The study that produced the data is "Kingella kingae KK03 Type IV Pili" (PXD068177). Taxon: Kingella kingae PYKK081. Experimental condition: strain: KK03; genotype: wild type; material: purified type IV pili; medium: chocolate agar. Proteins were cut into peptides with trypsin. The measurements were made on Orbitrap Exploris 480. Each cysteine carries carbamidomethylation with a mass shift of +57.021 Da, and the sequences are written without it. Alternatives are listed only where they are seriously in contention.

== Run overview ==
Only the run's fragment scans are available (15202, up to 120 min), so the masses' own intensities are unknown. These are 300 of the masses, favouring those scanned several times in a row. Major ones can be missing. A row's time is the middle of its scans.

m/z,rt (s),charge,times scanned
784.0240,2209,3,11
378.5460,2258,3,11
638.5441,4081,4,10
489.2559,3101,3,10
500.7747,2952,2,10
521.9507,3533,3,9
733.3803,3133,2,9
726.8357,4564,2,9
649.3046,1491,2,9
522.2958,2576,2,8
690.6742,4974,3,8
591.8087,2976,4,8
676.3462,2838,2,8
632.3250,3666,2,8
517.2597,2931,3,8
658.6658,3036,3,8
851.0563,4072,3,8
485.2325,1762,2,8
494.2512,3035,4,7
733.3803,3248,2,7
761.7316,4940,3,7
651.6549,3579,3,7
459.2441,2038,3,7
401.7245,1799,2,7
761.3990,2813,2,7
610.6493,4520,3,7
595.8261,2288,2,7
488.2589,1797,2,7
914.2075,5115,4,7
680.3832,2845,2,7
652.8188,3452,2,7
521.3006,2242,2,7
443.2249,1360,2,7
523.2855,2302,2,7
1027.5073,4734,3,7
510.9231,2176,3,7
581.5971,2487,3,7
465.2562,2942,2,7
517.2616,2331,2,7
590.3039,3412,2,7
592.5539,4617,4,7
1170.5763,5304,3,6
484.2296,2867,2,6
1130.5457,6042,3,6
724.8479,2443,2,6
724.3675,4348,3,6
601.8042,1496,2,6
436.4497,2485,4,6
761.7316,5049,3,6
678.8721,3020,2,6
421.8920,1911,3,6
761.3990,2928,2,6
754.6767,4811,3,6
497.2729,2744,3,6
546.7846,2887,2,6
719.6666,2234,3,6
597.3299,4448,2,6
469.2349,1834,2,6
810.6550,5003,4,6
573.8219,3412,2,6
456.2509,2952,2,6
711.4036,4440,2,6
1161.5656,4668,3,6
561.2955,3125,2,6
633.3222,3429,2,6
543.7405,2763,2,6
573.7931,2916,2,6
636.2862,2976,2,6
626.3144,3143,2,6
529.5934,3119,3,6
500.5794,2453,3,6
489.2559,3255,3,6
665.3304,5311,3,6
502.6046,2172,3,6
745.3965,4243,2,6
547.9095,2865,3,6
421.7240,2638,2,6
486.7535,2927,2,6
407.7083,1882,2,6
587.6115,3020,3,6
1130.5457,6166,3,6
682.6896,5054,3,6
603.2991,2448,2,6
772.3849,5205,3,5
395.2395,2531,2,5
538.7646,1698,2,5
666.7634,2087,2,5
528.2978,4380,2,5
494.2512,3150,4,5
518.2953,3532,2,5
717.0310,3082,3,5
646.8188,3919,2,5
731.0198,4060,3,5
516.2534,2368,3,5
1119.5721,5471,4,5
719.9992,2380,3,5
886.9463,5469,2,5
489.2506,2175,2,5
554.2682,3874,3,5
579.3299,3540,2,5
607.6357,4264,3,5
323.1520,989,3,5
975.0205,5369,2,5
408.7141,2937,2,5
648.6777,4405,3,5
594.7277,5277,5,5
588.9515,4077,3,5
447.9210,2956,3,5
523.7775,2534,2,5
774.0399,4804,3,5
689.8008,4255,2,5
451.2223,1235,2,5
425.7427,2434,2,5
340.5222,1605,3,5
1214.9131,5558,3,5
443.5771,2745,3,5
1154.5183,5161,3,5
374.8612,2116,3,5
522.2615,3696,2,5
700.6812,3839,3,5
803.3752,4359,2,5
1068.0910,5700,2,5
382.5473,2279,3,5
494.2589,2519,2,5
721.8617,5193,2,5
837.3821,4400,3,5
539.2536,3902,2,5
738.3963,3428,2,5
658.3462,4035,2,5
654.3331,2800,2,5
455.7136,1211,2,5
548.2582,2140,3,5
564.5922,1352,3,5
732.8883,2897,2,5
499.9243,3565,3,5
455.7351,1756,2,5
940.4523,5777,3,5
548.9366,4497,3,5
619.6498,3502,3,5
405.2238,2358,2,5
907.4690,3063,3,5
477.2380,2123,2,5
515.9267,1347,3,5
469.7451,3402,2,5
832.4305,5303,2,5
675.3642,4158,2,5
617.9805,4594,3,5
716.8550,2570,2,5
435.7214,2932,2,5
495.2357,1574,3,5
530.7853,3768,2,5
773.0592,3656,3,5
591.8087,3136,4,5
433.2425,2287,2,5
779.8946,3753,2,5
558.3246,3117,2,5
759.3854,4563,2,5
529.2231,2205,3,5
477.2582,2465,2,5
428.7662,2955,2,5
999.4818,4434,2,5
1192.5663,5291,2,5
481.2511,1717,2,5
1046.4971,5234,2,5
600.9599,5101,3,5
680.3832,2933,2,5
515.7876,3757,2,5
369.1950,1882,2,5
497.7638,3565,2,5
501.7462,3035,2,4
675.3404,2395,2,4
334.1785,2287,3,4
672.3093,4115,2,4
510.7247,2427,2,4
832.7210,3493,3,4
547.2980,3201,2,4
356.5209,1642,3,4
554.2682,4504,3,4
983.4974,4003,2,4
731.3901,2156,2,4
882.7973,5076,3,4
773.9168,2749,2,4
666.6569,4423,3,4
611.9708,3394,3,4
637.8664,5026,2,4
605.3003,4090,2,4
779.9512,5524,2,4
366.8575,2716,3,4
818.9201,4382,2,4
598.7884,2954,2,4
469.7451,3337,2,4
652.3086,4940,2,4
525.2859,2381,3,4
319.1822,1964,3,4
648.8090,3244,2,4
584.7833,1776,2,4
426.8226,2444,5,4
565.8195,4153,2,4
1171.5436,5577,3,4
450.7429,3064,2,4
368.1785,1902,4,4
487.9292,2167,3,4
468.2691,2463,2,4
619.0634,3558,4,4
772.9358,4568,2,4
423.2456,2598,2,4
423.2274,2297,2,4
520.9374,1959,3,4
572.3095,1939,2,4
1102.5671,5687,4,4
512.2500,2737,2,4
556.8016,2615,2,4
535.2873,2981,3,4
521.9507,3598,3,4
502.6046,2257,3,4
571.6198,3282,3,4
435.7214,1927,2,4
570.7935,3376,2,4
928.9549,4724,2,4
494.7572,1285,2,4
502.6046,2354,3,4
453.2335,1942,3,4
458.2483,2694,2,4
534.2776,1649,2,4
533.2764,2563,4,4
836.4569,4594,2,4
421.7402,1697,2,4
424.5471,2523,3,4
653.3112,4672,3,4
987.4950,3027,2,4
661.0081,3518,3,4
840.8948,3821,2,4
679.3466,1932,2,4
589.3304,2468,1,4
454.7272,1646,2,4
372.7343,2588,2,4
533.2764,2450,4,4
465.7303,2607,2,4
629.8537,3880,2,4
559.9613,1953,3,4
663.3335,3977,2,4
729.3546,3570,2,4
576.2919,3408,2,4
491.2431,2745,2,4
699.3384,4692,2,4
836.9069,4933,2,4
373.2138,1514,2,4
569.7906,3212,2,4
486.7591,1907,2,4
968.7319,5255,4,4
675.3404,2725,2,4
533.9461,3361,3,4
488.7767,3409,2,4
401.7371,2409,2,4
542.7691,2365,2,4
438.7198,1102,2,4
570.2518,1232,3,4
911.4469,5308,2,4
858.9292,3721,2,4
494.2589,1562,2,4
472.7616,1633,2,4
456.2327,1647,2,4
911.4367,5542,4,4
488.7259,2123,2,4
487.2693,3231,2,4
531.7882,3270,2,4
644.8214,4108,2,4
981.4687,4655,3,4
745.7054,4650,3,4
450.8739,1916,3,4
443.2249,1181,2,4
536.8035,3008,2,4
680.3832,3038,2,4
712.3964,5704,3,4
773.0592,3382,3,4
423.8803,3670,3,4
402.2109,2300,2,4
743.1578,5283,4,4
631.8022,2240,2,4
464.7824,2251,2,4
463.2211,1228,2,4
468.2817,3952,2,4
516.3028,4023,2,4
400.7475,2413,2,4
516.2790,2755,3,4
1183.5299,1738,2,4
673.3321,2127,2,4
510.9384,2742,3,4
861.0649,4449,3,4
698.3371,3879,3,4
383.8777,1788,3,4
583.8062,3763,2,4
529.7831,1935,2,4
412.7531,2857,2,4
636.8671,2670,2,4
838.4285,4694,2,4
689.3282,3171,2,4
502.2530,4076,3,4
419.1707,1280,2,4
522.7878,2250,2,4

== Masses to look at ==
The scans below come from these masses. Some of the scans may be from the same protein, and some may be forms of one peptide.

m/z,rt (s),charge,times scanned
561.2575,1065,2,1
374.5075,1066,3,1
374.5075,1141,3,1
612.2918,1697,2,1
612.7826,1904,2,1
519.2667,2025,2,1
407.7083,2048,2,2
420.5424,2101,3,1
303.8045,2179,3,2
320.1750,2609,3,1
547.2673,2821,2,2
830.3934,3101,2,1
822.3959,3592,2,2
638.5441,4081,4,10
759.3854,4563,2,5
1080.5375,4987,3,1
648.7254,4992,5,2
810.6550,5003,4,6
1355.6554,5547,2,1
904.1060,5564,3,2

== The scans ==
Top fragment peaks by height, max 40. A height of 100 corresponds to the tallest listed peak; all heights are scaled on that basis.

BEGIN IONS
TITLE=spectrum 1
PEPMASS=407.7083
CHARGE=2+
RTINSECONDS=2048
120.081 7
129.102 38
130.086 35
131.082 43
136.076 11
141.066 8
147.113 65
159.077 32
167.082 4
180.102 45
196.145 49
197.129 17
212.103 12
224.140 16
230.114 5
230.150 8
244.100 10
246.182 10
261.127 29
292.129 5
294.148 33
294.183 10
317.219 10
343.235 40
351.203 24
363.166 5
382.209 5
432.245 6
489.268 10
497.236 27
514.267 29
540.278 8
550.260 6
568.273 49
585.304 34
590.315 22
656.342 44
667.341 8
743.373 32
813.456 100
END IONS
Peak assignments: {"147.113": "y(1)", "294.183": "y(2)", "351.203": "y(3)", "514.267": "y(4)", "585.304": "y(5)", "656.342": "y(6)", "743.373": "y(7)", "159.077": "b(2)", "230.114": "b(3)", "129.102": "y(1)-H2O", "130.086": "y(1)-NH3", "497.236": "y(4)-NH3", "568.273": "y(5)-NH3", "141.066": "b(2)-H2O", "212.103": "b(3)-H2O", "131.082": "a(2)", "292.129": "internal AYG", "363.166": "internal AAYG", "120.081": "Imm-F", "136.076": "Imm-Y"}
Peptide matches:
1. ASAAYGFK, very strong, 99%
Source protein: Porin (porB_1, A0AAX2J0H0)

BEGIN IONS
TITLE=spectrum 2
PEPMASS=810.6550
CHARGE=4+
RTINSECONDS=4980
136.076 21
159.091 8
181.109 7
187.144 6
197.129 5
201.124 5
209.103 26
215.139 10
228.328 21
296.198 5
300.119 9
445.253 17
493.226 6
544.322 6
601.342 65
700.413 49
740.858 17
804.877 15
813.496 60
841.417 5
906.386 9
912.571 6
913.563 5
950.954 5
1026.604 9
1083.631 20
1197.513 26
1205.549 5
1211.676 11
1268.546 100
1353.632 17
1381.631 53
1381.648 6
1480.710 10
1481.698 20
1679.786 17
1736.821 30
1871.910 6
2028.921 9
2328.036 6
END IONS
Peak assignments: {"445.253": "y(4)", "544.322": "y(5)", "601.342": "y(6)", "700.413": "y(7)", "813.496": "y(8)", "912.571": "y(9)", "1026.604": "y(10)", "1083.631": "y(11)", "1211.676": "y(12)", "209.103": "b(2)", "906.386": "b(8)", "1197.513": "b(10)", "1268.546": "b(11)", "1381.631": "b(12)", "1480.710": "b(13)", "740.858": "b(13)++", "804.877": "b(14)++", "1679.786": "b(15)", "1736.821": "b(16)", "2028.921": "b(18)", "2328.036": "b(21)", "1205.549": "b(22)-NH3++", "181.109": "a(2)", "1353.632": "a(12)", "136.076": "Imm-Y"}
Peptide matches:
1. HAPNYDHAYQAIVQAGYEQGNVLVGVAAQR, very strong, 99%
Source protein: Porin (porB_1, A0AAX2J0H0)

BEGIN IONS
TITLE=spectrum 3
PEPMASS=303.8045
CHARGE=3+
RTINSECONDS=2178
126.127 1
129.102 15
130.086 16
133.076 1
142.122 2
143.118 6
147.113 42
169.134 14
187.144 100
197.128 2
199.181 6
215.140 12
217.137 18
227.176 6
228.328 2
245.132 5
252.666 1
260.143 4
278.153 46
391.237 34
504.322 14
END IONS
Peak assignments: no assignments
Peptide matches: no confident match

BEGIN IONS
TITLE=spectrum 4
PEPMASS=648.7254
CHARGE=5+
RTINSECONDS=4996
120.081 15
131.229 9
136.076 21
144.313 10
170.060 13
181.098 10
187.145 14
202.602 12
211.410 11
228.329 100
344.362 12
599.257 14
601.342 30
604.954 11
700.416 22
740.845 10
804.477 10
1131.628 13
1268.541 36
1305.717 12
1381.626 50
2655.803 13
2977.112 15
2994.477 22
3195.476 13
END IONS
The same neutral mass as scan 2, in a different charge state and at about the same time. Recurring here: that scan's b(11), b(12), b(13)++, y(6) and y(7).
Peak assignments: {"601.342": "y(6)", "700.416": "y(7)", "599.257": "b(10)++", "1268.541": "b(11)", "1381.626": "b(12)", "740.845": "b(13)++", "136.076": "Imm-Y"}
Peptide matches:
1. HAPNYDHAYQAIVQAGYEQGNVLVGVAAQR, weak, 60%
Source protein: Porin (porB_1, A0AAX2J0H0), if the peptide is right

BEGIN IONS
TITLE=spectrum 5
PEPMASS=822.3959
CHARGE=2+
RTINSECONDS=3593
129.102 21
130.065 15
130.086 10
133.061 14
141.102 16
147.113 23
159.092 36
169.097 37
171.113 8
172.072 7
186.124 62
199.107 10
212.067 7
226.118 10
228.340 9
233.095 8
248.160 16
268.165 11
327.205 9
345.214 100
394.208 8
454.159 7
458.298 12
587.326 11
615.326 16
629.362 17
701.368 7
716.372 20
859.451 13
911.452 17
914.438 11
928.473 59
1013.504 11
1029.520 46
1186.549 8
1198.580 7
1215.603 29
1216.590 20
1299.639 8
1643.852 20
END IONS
Peak assignments: {"147.113": "y(1)", "914.438": "y(8)", "1013.504": "y(9)", "1198.580": "y(11)", "233.095": "b(2)", "129.102": "y(1)-H2O", "130.086": "y(1)-NH3"}
Peptide matches:
1. TMVNGQVGYTQFGNK, strong, 90%
Source protein: Porin (porB_1, A0AAX2J0H0)

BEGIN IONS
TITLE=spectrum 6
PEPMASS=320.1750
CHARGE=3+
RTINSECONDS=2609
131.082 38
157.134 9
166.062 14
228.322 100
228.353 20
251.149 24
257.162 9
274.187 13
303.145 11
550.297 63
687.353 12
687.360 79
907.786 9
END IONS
Peak assignments: {"274.187": "y(2)", "550.297": "y(4)", "687.360": "y(5)", "257.162": "y(2)-NH3", "131.082": "a(2)", "251.149": "internal LH"}
Peptide matches:
1. SALHFEVR, strong, 90%
Source protein: Murein hydrolase activator NlpD (nlpD, A0AAX2J5M9)

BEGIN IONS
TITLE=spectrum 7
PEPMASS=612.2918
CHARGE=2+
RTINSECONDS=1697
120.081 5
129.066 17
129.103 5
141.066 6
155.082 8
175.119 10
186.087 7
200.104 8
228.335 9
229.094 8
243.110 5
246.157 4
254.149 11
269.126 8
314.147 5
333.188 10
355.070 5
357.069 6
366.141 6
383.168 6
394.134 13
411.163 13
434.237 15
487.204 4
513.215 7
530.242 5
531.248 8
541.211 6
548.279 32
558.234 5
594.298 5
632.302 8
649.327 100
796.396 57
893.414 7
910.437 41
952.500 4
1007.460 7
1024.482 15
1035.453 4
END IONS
Peak assignments: {"175.119": "y(1)", "246.157": "y(2)", "333.188": "y(3)", "434.237": "y(4)", "548.279": "y(5)", "649.327": "y(6)", "796.396": "y(7)", "910.437": "y(8)", "1024.482": "y(9)", "129.066": "b(2)", "200.104": "b(3)", "314.147": "b(4)", "531.248": "y(5)-NH3", "632.302": "y(6)-NH3", "893.414": "y(8)-NH3", "1007.460": "y(9)-NH3", "411.163": "b(5)-NH3", "558.234": "b(6)-NH3", "186.087": "internal AN", "229.094": "internal NN", "243.110": "internal GAN", "120.081": "Imm-F"}
Peptide matches:
1. AGANNFTNTSAR, very strong, 99%
Source protein: Porin (porB_1, A0AAX2J0H0)

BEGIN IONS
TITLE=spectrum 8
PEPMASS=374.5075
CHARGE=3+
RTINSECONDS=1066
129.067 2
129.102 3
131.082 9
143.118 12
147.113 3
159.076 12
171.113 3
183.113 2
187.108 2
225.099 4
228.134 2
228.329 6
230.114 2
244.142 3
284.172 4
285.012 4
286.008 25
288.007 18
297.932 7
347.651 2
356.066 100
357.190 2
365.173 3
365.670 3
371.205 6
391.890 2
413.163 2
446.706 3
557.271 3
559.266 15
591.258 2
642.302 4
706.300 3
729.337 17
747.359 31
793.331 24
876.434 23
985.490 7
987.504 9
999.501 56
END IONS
Peak assignments: {"147.113": "y(1)", "284.172": "y(2)", "371.205": "y(3)", "559.266": "y(5)", "706.300": "y(6)", "793.331": "y(7)", "446.706": "y(8)++", "159.076": "b(2)", "230.114": "b(3)", "129.102": "y(1)-H2O", "642.302": "y(6)-CH4SO", "729.337": "y(7)-CH4SO", "131.082": "a(2)"}
Peptide matches:
1. TGAVSM[+15.9949]GMSHK, very strong, 98%
Source protein: Porin (porB_1, A0AAX2J0H0)

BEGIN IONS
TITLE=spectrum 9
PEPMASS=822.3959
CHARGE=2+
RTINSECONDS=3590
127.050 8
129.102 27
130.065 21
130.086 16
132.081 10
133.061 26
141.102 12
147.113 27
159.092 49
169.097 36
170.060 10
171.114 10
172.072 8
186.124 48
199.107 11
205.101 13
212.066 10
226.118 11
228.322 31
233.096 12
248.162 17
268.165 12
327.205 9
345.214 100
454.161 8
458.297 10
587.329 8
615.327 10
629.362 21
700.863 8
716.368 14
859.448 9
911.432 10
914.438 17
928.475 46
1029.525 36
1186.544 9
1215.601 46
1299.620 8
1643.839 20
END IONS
The same precursor as scan 5 and at about the same time. Recurring here: that scan's b(2), y(1) and y(8).
Peak assignments: {"147.113": "y(1)", "914.438": "y(8)", "233.096": "b(2)", "129.102": "y(1)-H2O", "130.086": "y(1)-NH3", "205.101": "a(2)"}
Peptide matches:
1. TMVNGQVGYTQFGNK, weak, 60%
Source protein: Porin (porB_1, A0AAX2J0H0), if the peptide is right

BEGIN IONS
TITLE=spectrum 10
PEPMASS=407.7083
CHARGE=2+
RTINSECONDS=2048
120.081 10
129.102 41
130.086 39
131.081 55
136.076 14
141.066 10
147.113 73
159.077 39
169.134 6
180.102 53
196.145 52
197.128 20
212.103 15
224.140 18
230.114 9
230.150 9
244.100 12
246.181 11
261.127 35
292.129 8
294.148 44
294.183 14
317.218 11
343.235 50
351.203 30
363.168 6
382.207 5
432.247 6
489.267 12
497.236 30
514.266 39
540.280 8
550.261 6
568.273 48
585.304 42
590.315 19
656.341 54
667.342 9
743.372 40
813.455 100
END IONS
The same precursor as scan 1 and at about the same time. Shared peaks include scan 1's b(3), y(1), y(2), y(3), y(4), y(5), y(6) and y(7).
Peak assignments: {"147.113": "y(1)", "294.183": "y(2)", "351.203": "y(3)", "514.266": "y(4)", "585.304": "y(5)", "656.341": "y(6)", "743.372": "y(7)", "159.077": "b(2)", "230.114": "b(3)", "129.102": "y(1)-H2O", "130.086": "y(1)-NH3", "497.236": "y(4)-NH3", "568.273": "y(5)-NH3", "141.066": "b(2)-H2O", "212.103": "b(3)-H2O", "131.081": "a(2)", "292.129": "internal AYG", "363.168": "internal AAYG", "120.081": "Imm-F", "136.076": "Imm-Y"}
Peptide matches:
1. ASAAYGFK, very strong, 99%
Source protein: Porin (porB_1, A0AAX2J0H0)

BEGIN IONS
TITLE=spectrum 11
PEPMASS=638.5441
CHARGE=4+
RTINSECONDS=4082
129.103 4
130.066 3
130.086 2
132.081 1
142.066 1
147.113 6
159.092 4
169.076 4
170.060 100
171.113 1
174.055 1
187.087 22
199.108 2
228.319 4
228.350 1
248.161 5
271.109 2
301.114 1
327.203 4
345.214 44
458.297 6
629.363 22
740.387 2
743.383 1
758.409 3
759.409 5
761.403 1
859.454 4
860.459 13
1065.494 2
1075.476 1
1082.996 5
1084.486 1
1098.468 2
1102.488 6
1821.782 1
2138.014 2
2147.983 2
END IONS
Peak assignments: no assignments
Peptide matches: not identified

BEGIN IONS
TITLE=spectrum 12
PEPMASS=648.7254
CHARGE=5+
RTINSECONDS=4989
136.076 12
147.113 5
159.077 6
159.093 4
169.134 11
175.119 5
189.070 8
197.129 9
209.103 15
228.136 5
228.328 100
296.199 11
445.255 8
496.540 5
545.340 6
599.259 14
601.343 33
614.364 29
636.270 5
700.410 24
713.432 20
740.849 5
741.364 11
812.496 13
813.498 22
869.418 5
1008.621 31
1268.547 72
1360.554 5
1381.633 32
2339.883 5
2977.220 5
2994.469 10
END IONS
The same neutral mass as scan 2, at another charge and at about the same time. Recurring here: scan 2's b(2), b(11), b(12), b(13)++, y(4), y(6), y(7) and y(8).
Peak assignments: {"175.119": "y(1)", "445.255": "y(4)", "601.343": "y(6)", "700.410": "y(7)", "813.498": "y(8)", "209.103": "b(2)", "599.259": "b(10)++", "1268.547": "b(11)", "1381.633": "b(12)", "740.849": "b(13)++", "228.136": "internal VQ", "136.076": "Imm-Y"}
Peptide matches:
1. HAPNYDHAYQAIVQAGYEQGNVLVGVAAQR, strong, 90%
Source protein: Porin (porB_1, A0AAX2J0H0)

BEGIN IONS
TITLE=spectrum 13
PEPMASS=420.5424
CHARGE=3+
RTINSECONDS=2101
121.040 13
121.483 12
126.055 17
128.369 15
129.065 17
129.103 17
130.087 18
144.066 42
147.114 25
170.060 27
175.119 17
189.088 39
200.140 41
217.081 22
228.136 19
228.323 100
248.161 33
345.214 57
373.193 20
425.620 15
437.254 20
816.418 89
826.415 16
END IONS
Peak assignments: {"175.119": "y(1)", "437.254": "y(3)", "373.193": "y(6)++", "816.418": "y(7)", "217.081": "b(2)", "189.088": "a(2)"}
Peptide matches:
1. DTNLAGNHYVR, very strong, 99%
Source protein: TPR repeat-containing protein NMB0313 (NCTC10529_00686, A0AAX2J3K9)

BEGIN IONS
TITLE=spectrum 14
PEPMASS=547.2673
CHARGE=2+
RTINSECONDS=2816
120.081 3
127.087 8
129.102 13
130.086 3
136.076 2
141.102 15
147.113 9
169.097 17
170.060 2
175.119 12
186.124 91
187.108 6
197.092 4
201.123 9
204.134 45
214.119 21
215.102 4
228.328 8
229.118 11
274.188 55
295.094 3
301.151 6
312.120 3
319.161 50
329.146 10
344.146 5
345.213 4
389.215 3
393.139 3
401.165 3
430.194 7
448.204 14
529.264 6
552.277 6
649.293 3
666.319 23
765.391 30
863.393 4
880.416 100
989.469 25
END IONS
Peak assignments: {"175.119": "y(1)", "274.188": "y(2)", "389.215": "y(3)", "552.277": "y(4)", "666.319": "y(5)", "765.391": "y(6)", "880.416": "y(7)", "214.119": "b(2)", "329.146": "b(3)", "649.293": "y(5)-NH3", "863.393": "y(7)-NH3", "197.092": "b(2)-NH3", "312.120": "b(3)-NH3", "186.124": "a(2)", "301.151": "a(3)", "187.108": "internal VD-CO", "215.102": "internal VD", "393.139": "internal NYD", "136.076": "Imm-Y"}
Peptide matches:
1. NVDVNYDVR, very strong, 99%
Source protein: Porin (porB_1, A0AAX2J0H0)

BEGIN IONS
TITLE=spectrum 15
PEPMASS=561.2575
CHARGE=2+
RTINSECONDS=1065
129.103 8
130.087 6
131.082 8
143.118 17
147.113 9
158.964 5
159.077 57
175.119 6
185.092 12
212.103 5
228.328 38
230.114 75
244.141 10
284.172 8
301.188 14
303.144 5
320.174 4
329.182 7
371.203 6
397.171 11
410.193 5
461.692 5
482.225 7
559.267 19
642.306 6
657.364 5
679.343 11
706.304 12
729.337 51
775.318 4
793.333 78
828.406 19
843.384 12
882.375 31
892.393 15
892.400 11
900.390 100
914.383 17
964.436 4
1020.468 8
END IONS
Same neutral mass as scan 8, at another charge and at about the same time. Shared peaks include scan 8's b(2), b(3), y(1), y(2), y(3), y(5), y(6) and y(7).
Peak assignments: {"147.113": "y(1)", "284.172": "y(2)", "371.203": "y(3)", "559.267": "y(5)", "706.304": "y(6)", "793.333": "y(7)", "397.171": "y(7)++", "892.400": "y(8)", "482.225": "y(9)++", "1020.468": "y(10)", "159.077": "b(2)", "230.114": "b(3)", "329.182": "b(4)", "129.103": "y(1)-H2O", "130.087": "y(1)-NH3", "642.306": "y(6)-CH4SO", "729.337": "y(7)-CH4SO", "775.318": "y(7)-H2O", "828.406": "y(8)-CH4SO", "212.103": "b(3)-H2O", "131.082": "a(2)", "301.188": "a(4)"}
Peptide matches:
1. TGAVSM[+15.9949]GMSHK, strong, 95%
Source protein: Porin (porB_1, A0AAX2J0H0)

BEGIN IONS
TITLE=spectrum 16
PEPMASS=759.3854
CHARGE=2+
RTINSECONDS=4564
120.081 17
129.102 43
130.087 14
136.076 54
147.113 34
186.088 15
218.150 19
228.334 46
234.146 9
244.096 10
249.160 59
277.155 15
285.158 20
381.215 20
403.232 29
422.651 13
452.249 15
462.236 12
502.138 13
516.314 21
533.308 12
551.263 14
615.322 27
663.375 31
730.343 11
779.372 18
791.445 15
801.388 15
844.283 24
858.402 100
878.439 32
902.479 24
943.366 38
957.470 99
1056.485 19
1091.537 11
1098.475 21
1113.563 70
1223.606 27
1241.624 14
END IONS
Peak assignments: {"147.113": "y(1)", "234.146": "y(2)", "381.215": "y(3)", "452.249": "y(4)", "615.322": "y(5)", "730.343": "y(6)", "801.388": "y(7)", "858.402": "y(8)", "957.470": "y(9)", "1113.563": "y(11)", "1241.624": "y(12)", "277.155": "b(2)", "462.236": "b(4)", "129.102": "y(1)-H2O", "130.087": "y(1)-NH3", "1223.606": "y(12)-H2O", "249.160": "a(2)", "186.088": "internal QG", "244.096": "internal GAD", "285.158": "internal QGV", "120.081": "Imm-F", "136.076": "Imm-Y"}
Peptide matches:
1. YLQGVVGADYAFSK, very strong, 99%
Source protein: Porin (porB_1, A0AAX2J0H0)

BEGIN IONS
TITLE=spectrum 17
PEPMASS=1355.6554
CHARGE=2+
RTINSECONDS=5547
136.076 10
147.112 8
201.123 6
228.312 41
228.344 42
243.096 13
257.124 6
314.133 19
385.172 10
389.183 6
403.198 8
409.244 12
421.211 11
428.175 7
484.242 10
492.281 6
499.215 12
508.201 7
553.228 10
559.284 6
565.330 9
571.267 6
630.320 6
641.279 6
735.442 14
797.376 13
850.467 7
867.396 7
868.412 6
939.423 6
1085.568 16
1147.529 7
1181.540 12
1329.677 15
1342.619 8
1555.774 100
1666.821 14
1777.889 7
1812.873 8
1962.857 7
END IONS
Peak assignments: {"147.112": "y(1)", "409.244": "y(3)", "565.330": "y(5)", "735.442": "y(7)", "850.467": "y(8)", "1329.677": "y(13)", "1555.774": "y(15)", "1812.873": "y(17)", "201.123": "b(2)", "421.211": "b(4)", "1666.821": "y(16)-NH3", "403.198": "b(4)-H2O", "559.284": "b(6)-H2O", "630.320": "b(7)-H2O", "508.201": "internal SYEQ", "136.076": "Imm-Y"}
Peptide matches:
1. SIYGVGASYEQPEGGFFADVAGVYVK, strong, 90%
Source protein: Porin (porB_1, A0AAX2J0H0)

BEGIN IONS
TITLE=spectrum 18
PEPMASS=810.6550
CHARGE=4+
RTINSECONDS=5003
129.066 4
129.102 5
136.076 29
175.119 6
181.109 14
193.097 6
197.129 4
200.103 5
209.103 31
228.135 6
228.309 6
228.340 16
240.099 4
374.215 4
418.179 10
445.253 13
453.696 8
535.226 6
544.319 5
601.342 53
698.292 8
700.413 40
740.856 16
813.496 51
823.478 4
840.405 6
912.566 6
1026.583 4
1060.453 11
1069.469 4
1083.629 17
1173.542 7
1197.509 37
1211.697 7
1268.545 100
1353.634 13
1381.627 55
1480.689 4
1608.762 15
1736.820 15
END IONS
The same precursor as scan 2 and at about the same time. The peaks in common include scan 2's y(4), y(5), y(6), y(7), y(8), y(9), y(11) and y(12).
Peak assignments: {"175.119": "y(1)", "374.215": "y(3)", "445.253": "y(4)", "544.319": "y(5)", "601.342": "y(6)", "700.413": "y(7)", "813.496": "y(8)", "912.566": "y(9)", "1083.629": "y(11)", "1211.697": "y(12)", "209.103": "b(2)", "698.292": "b(6)", "418.179": "b(7)++", "453.696": "b(8)++", "535.226": "b(9)++", "1197.509": "b(10)", "1268.545": "b(11)", "1381.627": "b(12)", "1480.689": "b(13)", "740.856": "b(13)++", "1608.762": "b(14)", "840.405": "b(15)++", "1736.820": "b(16)", "181.109": "a(2)", "1353.634": "a(12)", "129.066": "internal AG", "200.103": "internal QA", "228.135": "internal VQ", "136.076": "Imm-Y"}
Peptide matches:
1. HAPNYDHAYQAIVQAGYEQGNVLVGVAAQR, very strong, 99%
Source protein: Porin (porB_1, A0AAX2J0H0)

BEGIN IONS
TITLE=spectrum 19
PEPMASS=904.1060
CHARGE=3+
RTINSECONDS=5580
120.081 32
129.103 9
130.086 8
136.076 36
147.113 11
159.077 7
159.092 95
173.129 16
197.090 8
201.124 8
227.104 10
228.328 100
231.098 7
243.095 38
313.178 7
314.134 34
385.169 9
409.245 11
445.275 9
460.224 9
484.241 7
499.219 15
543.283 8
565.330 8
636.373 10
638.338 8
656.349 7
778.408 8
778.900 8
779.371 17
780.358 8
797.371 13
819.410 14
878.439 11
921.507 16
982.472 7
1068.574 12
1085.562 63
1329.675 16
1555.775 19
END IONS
Same neutral mass as scan 17, at another charge. Recurring here: that scan's b(2), y(1), y(3), y(5), y(13) and y(15).
Peak assignments: {"147.113": "y(1)", "409.245": "y(3)", "565.330": "y(5)", "636.373": "y(6)", "921.507": "y(9)", "1068.574": "y(10)", "1329.675": "y(13)", "1555.775": "y(15)", "201.124": "b(2)", "129.103": "y(1)-H2O", "130.086": "y(1)-NH3", "656.349": "y(13)-H2O++", "173.129": "a(2)", "120.081": "Imm-F", "136.076": "Imm-Y"}
Peptide matches:
1. SIYGVGASYEQPEGGFFADVAGVYVK, strong, 90%
Source protein: Porin (porB_1, A0AAX2J0H0)

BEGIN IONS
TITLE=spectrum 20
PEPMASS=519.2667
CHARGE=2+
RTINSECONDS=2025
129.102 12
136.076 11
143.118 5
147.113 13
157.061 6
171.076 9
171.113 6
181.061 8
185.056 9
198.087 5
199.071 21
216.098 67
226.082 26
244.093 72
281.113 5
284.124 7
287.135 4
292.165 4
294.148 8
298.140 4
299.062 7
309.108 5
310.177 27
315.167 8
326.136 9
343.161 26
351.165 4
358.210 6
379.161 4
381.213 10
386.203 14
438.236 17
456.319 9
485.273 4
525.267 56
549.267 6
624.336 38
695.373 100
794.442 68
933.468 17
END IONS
Peak assignments: {"147.113": "y(1)", "310.177": "y(2)", "381.213": "y(3)", "438.236": "y(4)", "525.267": "y(5)", "624.336": "y(6)", "695.373": "y(7)", "794.442": "y(8)", "244.093": "b(2)", "343.161": "b(3)", "129.102": "y(1)-H2O", "292.165": "y(2)-H2O", "226.082": "b(2)-H2O", "326.136": "b(3)-NH3", "216.098": "a(2)", "315.167": "a(3)", "143.118": "internal VA-CO", "171.113": "internal VA", "379.161": "internal SGAY", "136.076": "Imm-Y"}
Peptide matches:
1. NEVAVSGAYK, very strong, 99%
Source protein: Porin (porB_1, A0AAX2J0H0)

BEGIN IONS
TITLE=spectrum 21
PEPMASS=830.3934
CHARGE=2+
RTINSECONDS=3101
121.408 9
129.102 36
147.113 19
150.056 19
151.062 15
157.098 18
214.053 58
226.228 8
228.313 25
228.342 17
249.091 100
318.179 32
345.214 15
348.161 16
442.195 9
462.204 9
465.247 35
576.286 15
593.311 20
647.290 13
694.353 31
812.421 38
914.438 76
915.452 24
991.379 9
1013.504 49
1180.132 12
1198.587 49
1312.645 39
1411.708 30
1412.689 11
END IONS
Relative to scan 5, the neutral mass is about 16.00 Da heavier. The peaks in common include scan 5's y(1), y(8), y(9) and y(11). Moved by the same mass: scan 5's b(2) to 249.091.
Peak assignments: {"147.113": "y(1)", "318.179": "y(3)", "465.247": "y(4)", "593.311": "y(5)", "694.353": "y(6)", "914.438": "y(8)", "1013.504": "y(9)", "1198.587": "y(11)", "1312.645": "y(12)", "1411.708": "y(13)", "249.091": "b(2)", "348.161": "b(3)", "462.204": "b(4)", "647.290": "b(6)", "129.102": "y(1)-H2O", "576.286": "y(5)-NH3", "157.098": "internal VG"}
Peptide matches:
1. TM[+15.9949]VNGQVGYTQFGNK, very strong, 99%
Source protein: Porin (porB_1, A0AAX2J0H0)

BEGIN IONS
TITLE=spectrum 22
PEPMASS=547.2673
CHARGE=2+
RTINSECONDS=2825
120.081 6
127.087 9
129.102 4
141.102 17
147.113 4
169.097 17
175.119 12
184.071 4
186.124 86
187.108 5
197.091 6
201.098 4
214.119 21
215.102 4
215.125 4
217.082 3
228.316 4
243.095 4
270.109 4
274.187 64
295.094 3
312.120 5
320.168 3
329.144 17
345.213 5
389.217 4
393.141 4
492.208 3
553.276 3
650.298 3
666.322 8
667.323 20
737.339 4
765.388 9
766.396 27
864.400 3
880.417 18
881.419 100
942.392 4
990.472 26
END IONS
The same precursor as scan 14 and at about the same time. Shared peaks include scan 14's b(2), b(3), y(1), y(2), y(3), y(5), y(6) and y(7).
Peak assignments: {"175.119": "y(1)", "274.187": "y(2)", "389.217": "y(3)", "666.322": "y(5)", "765.388": "y(6)", "880.417": "y(7)", "214.119": "b(2)", "329.144": "b(3)", "197.091": "b(2)-NH3", "312.120": "b(3)-NH3", "186.124": "a(2)", "187.108": "internal VD-CO", "215.102": "internal VD", "393.141": "internal NYD", "492.208": "internal DVNY"}
Peptide matches:
1. NVDVNYDVR, very strong, 99%
Source protein: Porin (porB_1, A0AAX2J0H0)

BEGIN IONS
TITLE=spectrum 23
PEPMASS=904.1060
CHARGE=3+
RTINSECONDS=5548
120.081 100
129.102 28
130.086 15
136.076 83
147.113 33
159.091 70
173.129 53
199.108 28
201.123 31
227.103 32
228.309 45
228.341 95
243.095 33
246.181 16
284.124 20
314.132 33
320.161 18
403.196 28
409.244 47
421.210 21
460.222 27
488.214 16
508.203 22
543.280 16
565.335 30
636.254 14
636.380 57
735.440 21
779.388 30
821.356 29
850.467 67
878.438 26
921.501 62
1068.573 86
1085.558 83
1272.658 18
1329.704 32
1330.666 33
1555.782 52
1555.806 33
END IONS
Same precursor as scan 19. Shared peaks include scan 19's b(2), y(1), y(3), y(5), y(9), y(10) and y(15).
Peak assignments: {"147.113": "y(1)", "246.181": "y(2)", "409.244": "y(3)", "565.335": "y(5)", "735.440": "y(7)", "850.467": "y(8)", "921.501": "y(9)", "1068.573": "y(10)", "1272.658": "y(12)", "1555.782": "y(15)", "201.123": "b(2)", "421.210": "b(4)", "129.102": "y(1)-H2O", "130.086": "y(1)-NH3", "403.196": "b(4)-H2O", "173.129": "a(2)", "199.108": "internal PE-CO", "227.103": "internal PE", "284.124": "internal PEG", "320.161": "internal YGV", "488.214": "internal PEGGF", "508.203": "internal SYEQ", "120.081": "Imm-F", "136.076": "Imm-Y"}
Peptide matches:
1. SIYGVGASYEQPEGGFFADVAGVYVK, very strong, 99%
Source protein: Porin (porB_1, A0AAX2J0H0)

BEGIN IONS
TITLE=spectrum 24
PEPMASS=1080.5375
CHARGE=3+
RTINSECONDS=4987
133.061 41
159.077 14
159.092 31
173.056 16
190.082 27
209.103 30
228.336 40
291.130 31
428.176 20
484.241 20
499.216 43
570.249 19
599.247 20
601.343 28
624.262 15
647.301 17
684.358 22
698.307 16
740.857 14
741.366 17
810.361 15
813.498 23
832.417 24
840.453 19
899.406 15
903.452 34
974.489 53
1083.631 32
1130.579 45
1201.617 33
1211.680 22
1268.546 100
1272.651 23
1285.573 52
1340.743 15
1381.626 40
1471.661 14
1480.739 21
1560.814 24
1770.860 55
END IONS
Same neutral mass as scan 12, in a different charge state and at about the same time. The peaks in common include that scan's b(2), b(10)++, b(11), b(12), b(13)++, y(6) and y(8).
Peak assignments: {"601.343": "y(6)", "813.498": "y(8)", "1083.631": "y(11)", "1211.680": "y(12)", "1340.743": "y(13)", "1560.814": "y(15)", "209.103": "b(2)", "599.247": "b(10)++", "1268.546": "b(11)", "1381.626": "b(12)", "740.857": "b(13)++"}
Peptide matches:
1. HAPNYDHAYQAIVQAGYEQGNVLVGVAAQR, strong, 90%
Source protein: Porin (porB_1, A0AAX2J0H0)

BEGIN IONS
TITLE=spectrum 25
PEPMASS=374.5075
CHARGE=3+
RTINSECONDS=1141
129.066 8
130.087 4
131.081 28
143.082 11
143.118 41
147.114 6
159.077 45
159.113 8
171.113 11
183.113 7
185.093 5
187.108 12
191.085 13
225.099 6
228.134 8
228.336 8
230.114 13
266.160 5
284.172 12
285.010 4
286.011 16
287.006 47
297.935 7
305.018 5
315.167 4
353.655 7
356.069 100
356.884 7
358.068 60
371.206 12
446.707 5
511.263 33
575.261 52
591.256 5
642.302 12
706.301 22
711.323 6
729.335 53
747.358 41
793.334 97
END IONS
The same precursor as scan 8. A modification may sit on another residue here, which would move the fragments between the two sites. Shared peaks include that scan's b(2), b(3), y(1), y(2), y(3), y(6), y(7) and y(8)++.
Peak assignments: {"147.114": "y(1)", "284.172": "y(2)", "371.206": "y(3)", "575.261": "y(5)", "706.301": "y(6)", "353.655": "y(6)++", "793.334": "y(7)", "446.707": "y(8)++", "159.077": "b(2)", "230.114": "b(3)", "130.087": "y(1)-NH3", "266.160": "y(2)-H2O", "511.263": "y(5)-CH4SO", "642.302": "y(6)-CH4SO", "729.335": "y(7)-CH4SO", "131.081": "a(2)", "228.134": "internal GAV", "315.167": "internal GAVS"}
Peptide matches:
1. TGAVSMGM[+15.9949]SHK, very strong, 98%
Source protein: Porin (porB_1, A0AAX2J0H0)

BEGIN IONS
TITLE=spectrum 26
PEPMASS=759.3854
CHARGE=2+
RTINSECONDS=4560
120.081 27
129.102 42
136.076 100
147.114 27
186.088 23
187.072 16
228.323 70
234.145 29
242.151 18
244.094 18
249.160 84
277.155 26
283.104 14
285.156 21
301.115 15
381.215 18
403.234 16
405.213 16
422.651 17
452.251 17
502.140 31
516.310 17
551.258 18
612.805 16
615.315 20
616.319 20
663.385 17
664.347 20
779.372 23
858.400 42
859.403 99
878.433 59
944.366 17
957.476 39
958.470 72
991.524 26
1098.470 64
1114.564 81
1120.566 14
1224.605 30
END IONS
The same precursor as scan 16 and at about the same time. Recurring here: scan 16's b(2), y(1), y(2), y(3), y(4), y(5), y(8) and y(9).
Peak assignments: {"147.114": "y(1)", "234.145": "y(2)", "381.215": "y(3)", "452.251": "y(4)", "615.315": "y(5)", "858.400": "y(8)", "957.476": "y(9)", "277.155": "b(2)", "405.213": "b(3)", "129.102": "y(1)-H2O", "612.805": "y(12)-NH3++", "249.160": "a(2)", "244.094": "internal GAD", "285.156": "internal QGV", "120.081": "Imm-F", "136.076": "Imm-Y"}
Peptide matches:
1. YLQGVVGADYAFSK, very strong, 99%
Source protein: Porin (porB_1, A0AAX2J0H0)

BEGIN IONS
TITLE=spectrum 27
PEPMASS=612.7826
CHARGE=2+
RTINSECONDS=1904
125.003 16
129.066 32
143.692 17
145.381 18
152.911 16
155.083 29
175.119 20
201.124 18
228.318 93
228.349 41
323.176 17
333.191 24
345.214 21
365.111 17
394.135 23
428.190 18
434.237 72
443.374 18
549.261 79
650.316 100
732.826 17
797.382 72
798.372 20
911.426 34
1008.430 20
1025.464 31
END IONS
Relative to scan 7, this peptide measures about 0.98 Da heavier. Recurring here: scan 7's b(2), y(1), y(3) and y(4). Moved by the same mass: scan 7's y(5) to 549.261, y(6) to 650.316, y(7) to 797.382, y(8) to 911.426, y(9) to 1025.464.
Peak assignments: {"175.119": "y(1)", "333.191": "y(3)", "434.237": "y(4)", "549.261": "y(5)", "650.316": "y(6)", "797.382": "y(7)", "911.426": "y(8)", "1025.464": "y(9)", "129.066": "b(2)", "428.190": "b(5)", "1008.430": "y(9)-NH3"}
Peptide matches:
1. AGANNFTN[+0.9840]TSAR, very strong, 99%
Source protein: Porin (porB_1, A0AAX2J0H0)

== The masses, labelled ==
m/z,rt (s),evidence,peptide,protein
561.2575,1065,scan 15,TGAVSM[+15.9949]GMSHK,Porin (A0AAX2J0H0)
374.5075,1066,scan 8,TGAVSM[+15.9949]GMSHK,Porin (A0AAX2J0H0)
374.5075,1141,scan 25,TGAVSMGM[+15.9949]SHK,Porin (A0AAX2J0H0)
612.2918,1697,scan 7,AGANNFTNTSAR,Porin (A0AAX2J0H0)
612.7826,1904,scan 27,AGANNFTN[+0.9840]TSAR,Porin (A0AAX2J0H0)
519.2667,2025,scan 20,NEVAVSGAYK,Porin (A0AAX2J0H0)
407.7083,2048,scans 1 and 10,ASAAYGFK,Porin (A0AAX2J0H0)
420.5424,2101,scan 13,DTNLAGNHYVR,TPR repeat-containing protein NMB0313 (A0AAX2J3K9)
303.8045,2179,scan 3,unlabelled,-
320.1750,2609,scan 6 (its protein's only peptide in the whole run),SALHFEVR,nlpD (rests on one peptide)
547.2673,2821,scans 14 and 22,NVDVNYDVR,Porin (A0AAX2J0H0)
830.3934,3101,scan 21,TM[+15.9949]VNGQVGYTQFGNK,Porin (A0AAX2J0H0)
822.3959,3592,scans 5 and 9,TMVNGQVGYTQFGNK,Porin (A0AAX2J0H0)
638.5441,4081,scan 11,unlabelled,-
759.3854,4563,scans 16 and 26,YLQGVVGADYAFSK,Porin (A0AAX2J0H0)
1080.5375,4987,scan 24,HAPNYDHAYQAIVQAGYEQGNVLVGVAAQR,Porin (A0AAX2J0H0)
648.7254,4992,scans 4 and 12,HAPNYDHAYQAIVQAGYEQGNVLVGVAAQR,Porin (A0AAX2J0H0)
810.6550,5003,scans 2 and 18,HAPNYDHAYQAIVQAGYEQGNVLVGVAAQR,Porin (A0AAX2J0H0)
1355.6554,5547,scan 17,SIYGVGASYEQPEGGFFADVAGVYVK,Porin (A0AAX2J0H0)
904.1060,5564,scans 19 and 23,SIYGVGASYEQPEGGFFADVAGVYVK,Porin (A0AAX2J0H0)

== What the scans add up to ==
- Scans 1, 2, 5, 7, 8, 10, 12, 14, 15, 16, 17, 18, 19, 20, 21, 22, 23, 24, 25, 26 and 27: 9 peptides of Porin (porB_1, A0AAX2J0H0). These scans cover residues 185-252, 255-273, 282-289, 304-317, 319-333 and 339-349 of its 350 residues. Scans 4 and 9 may belong here too.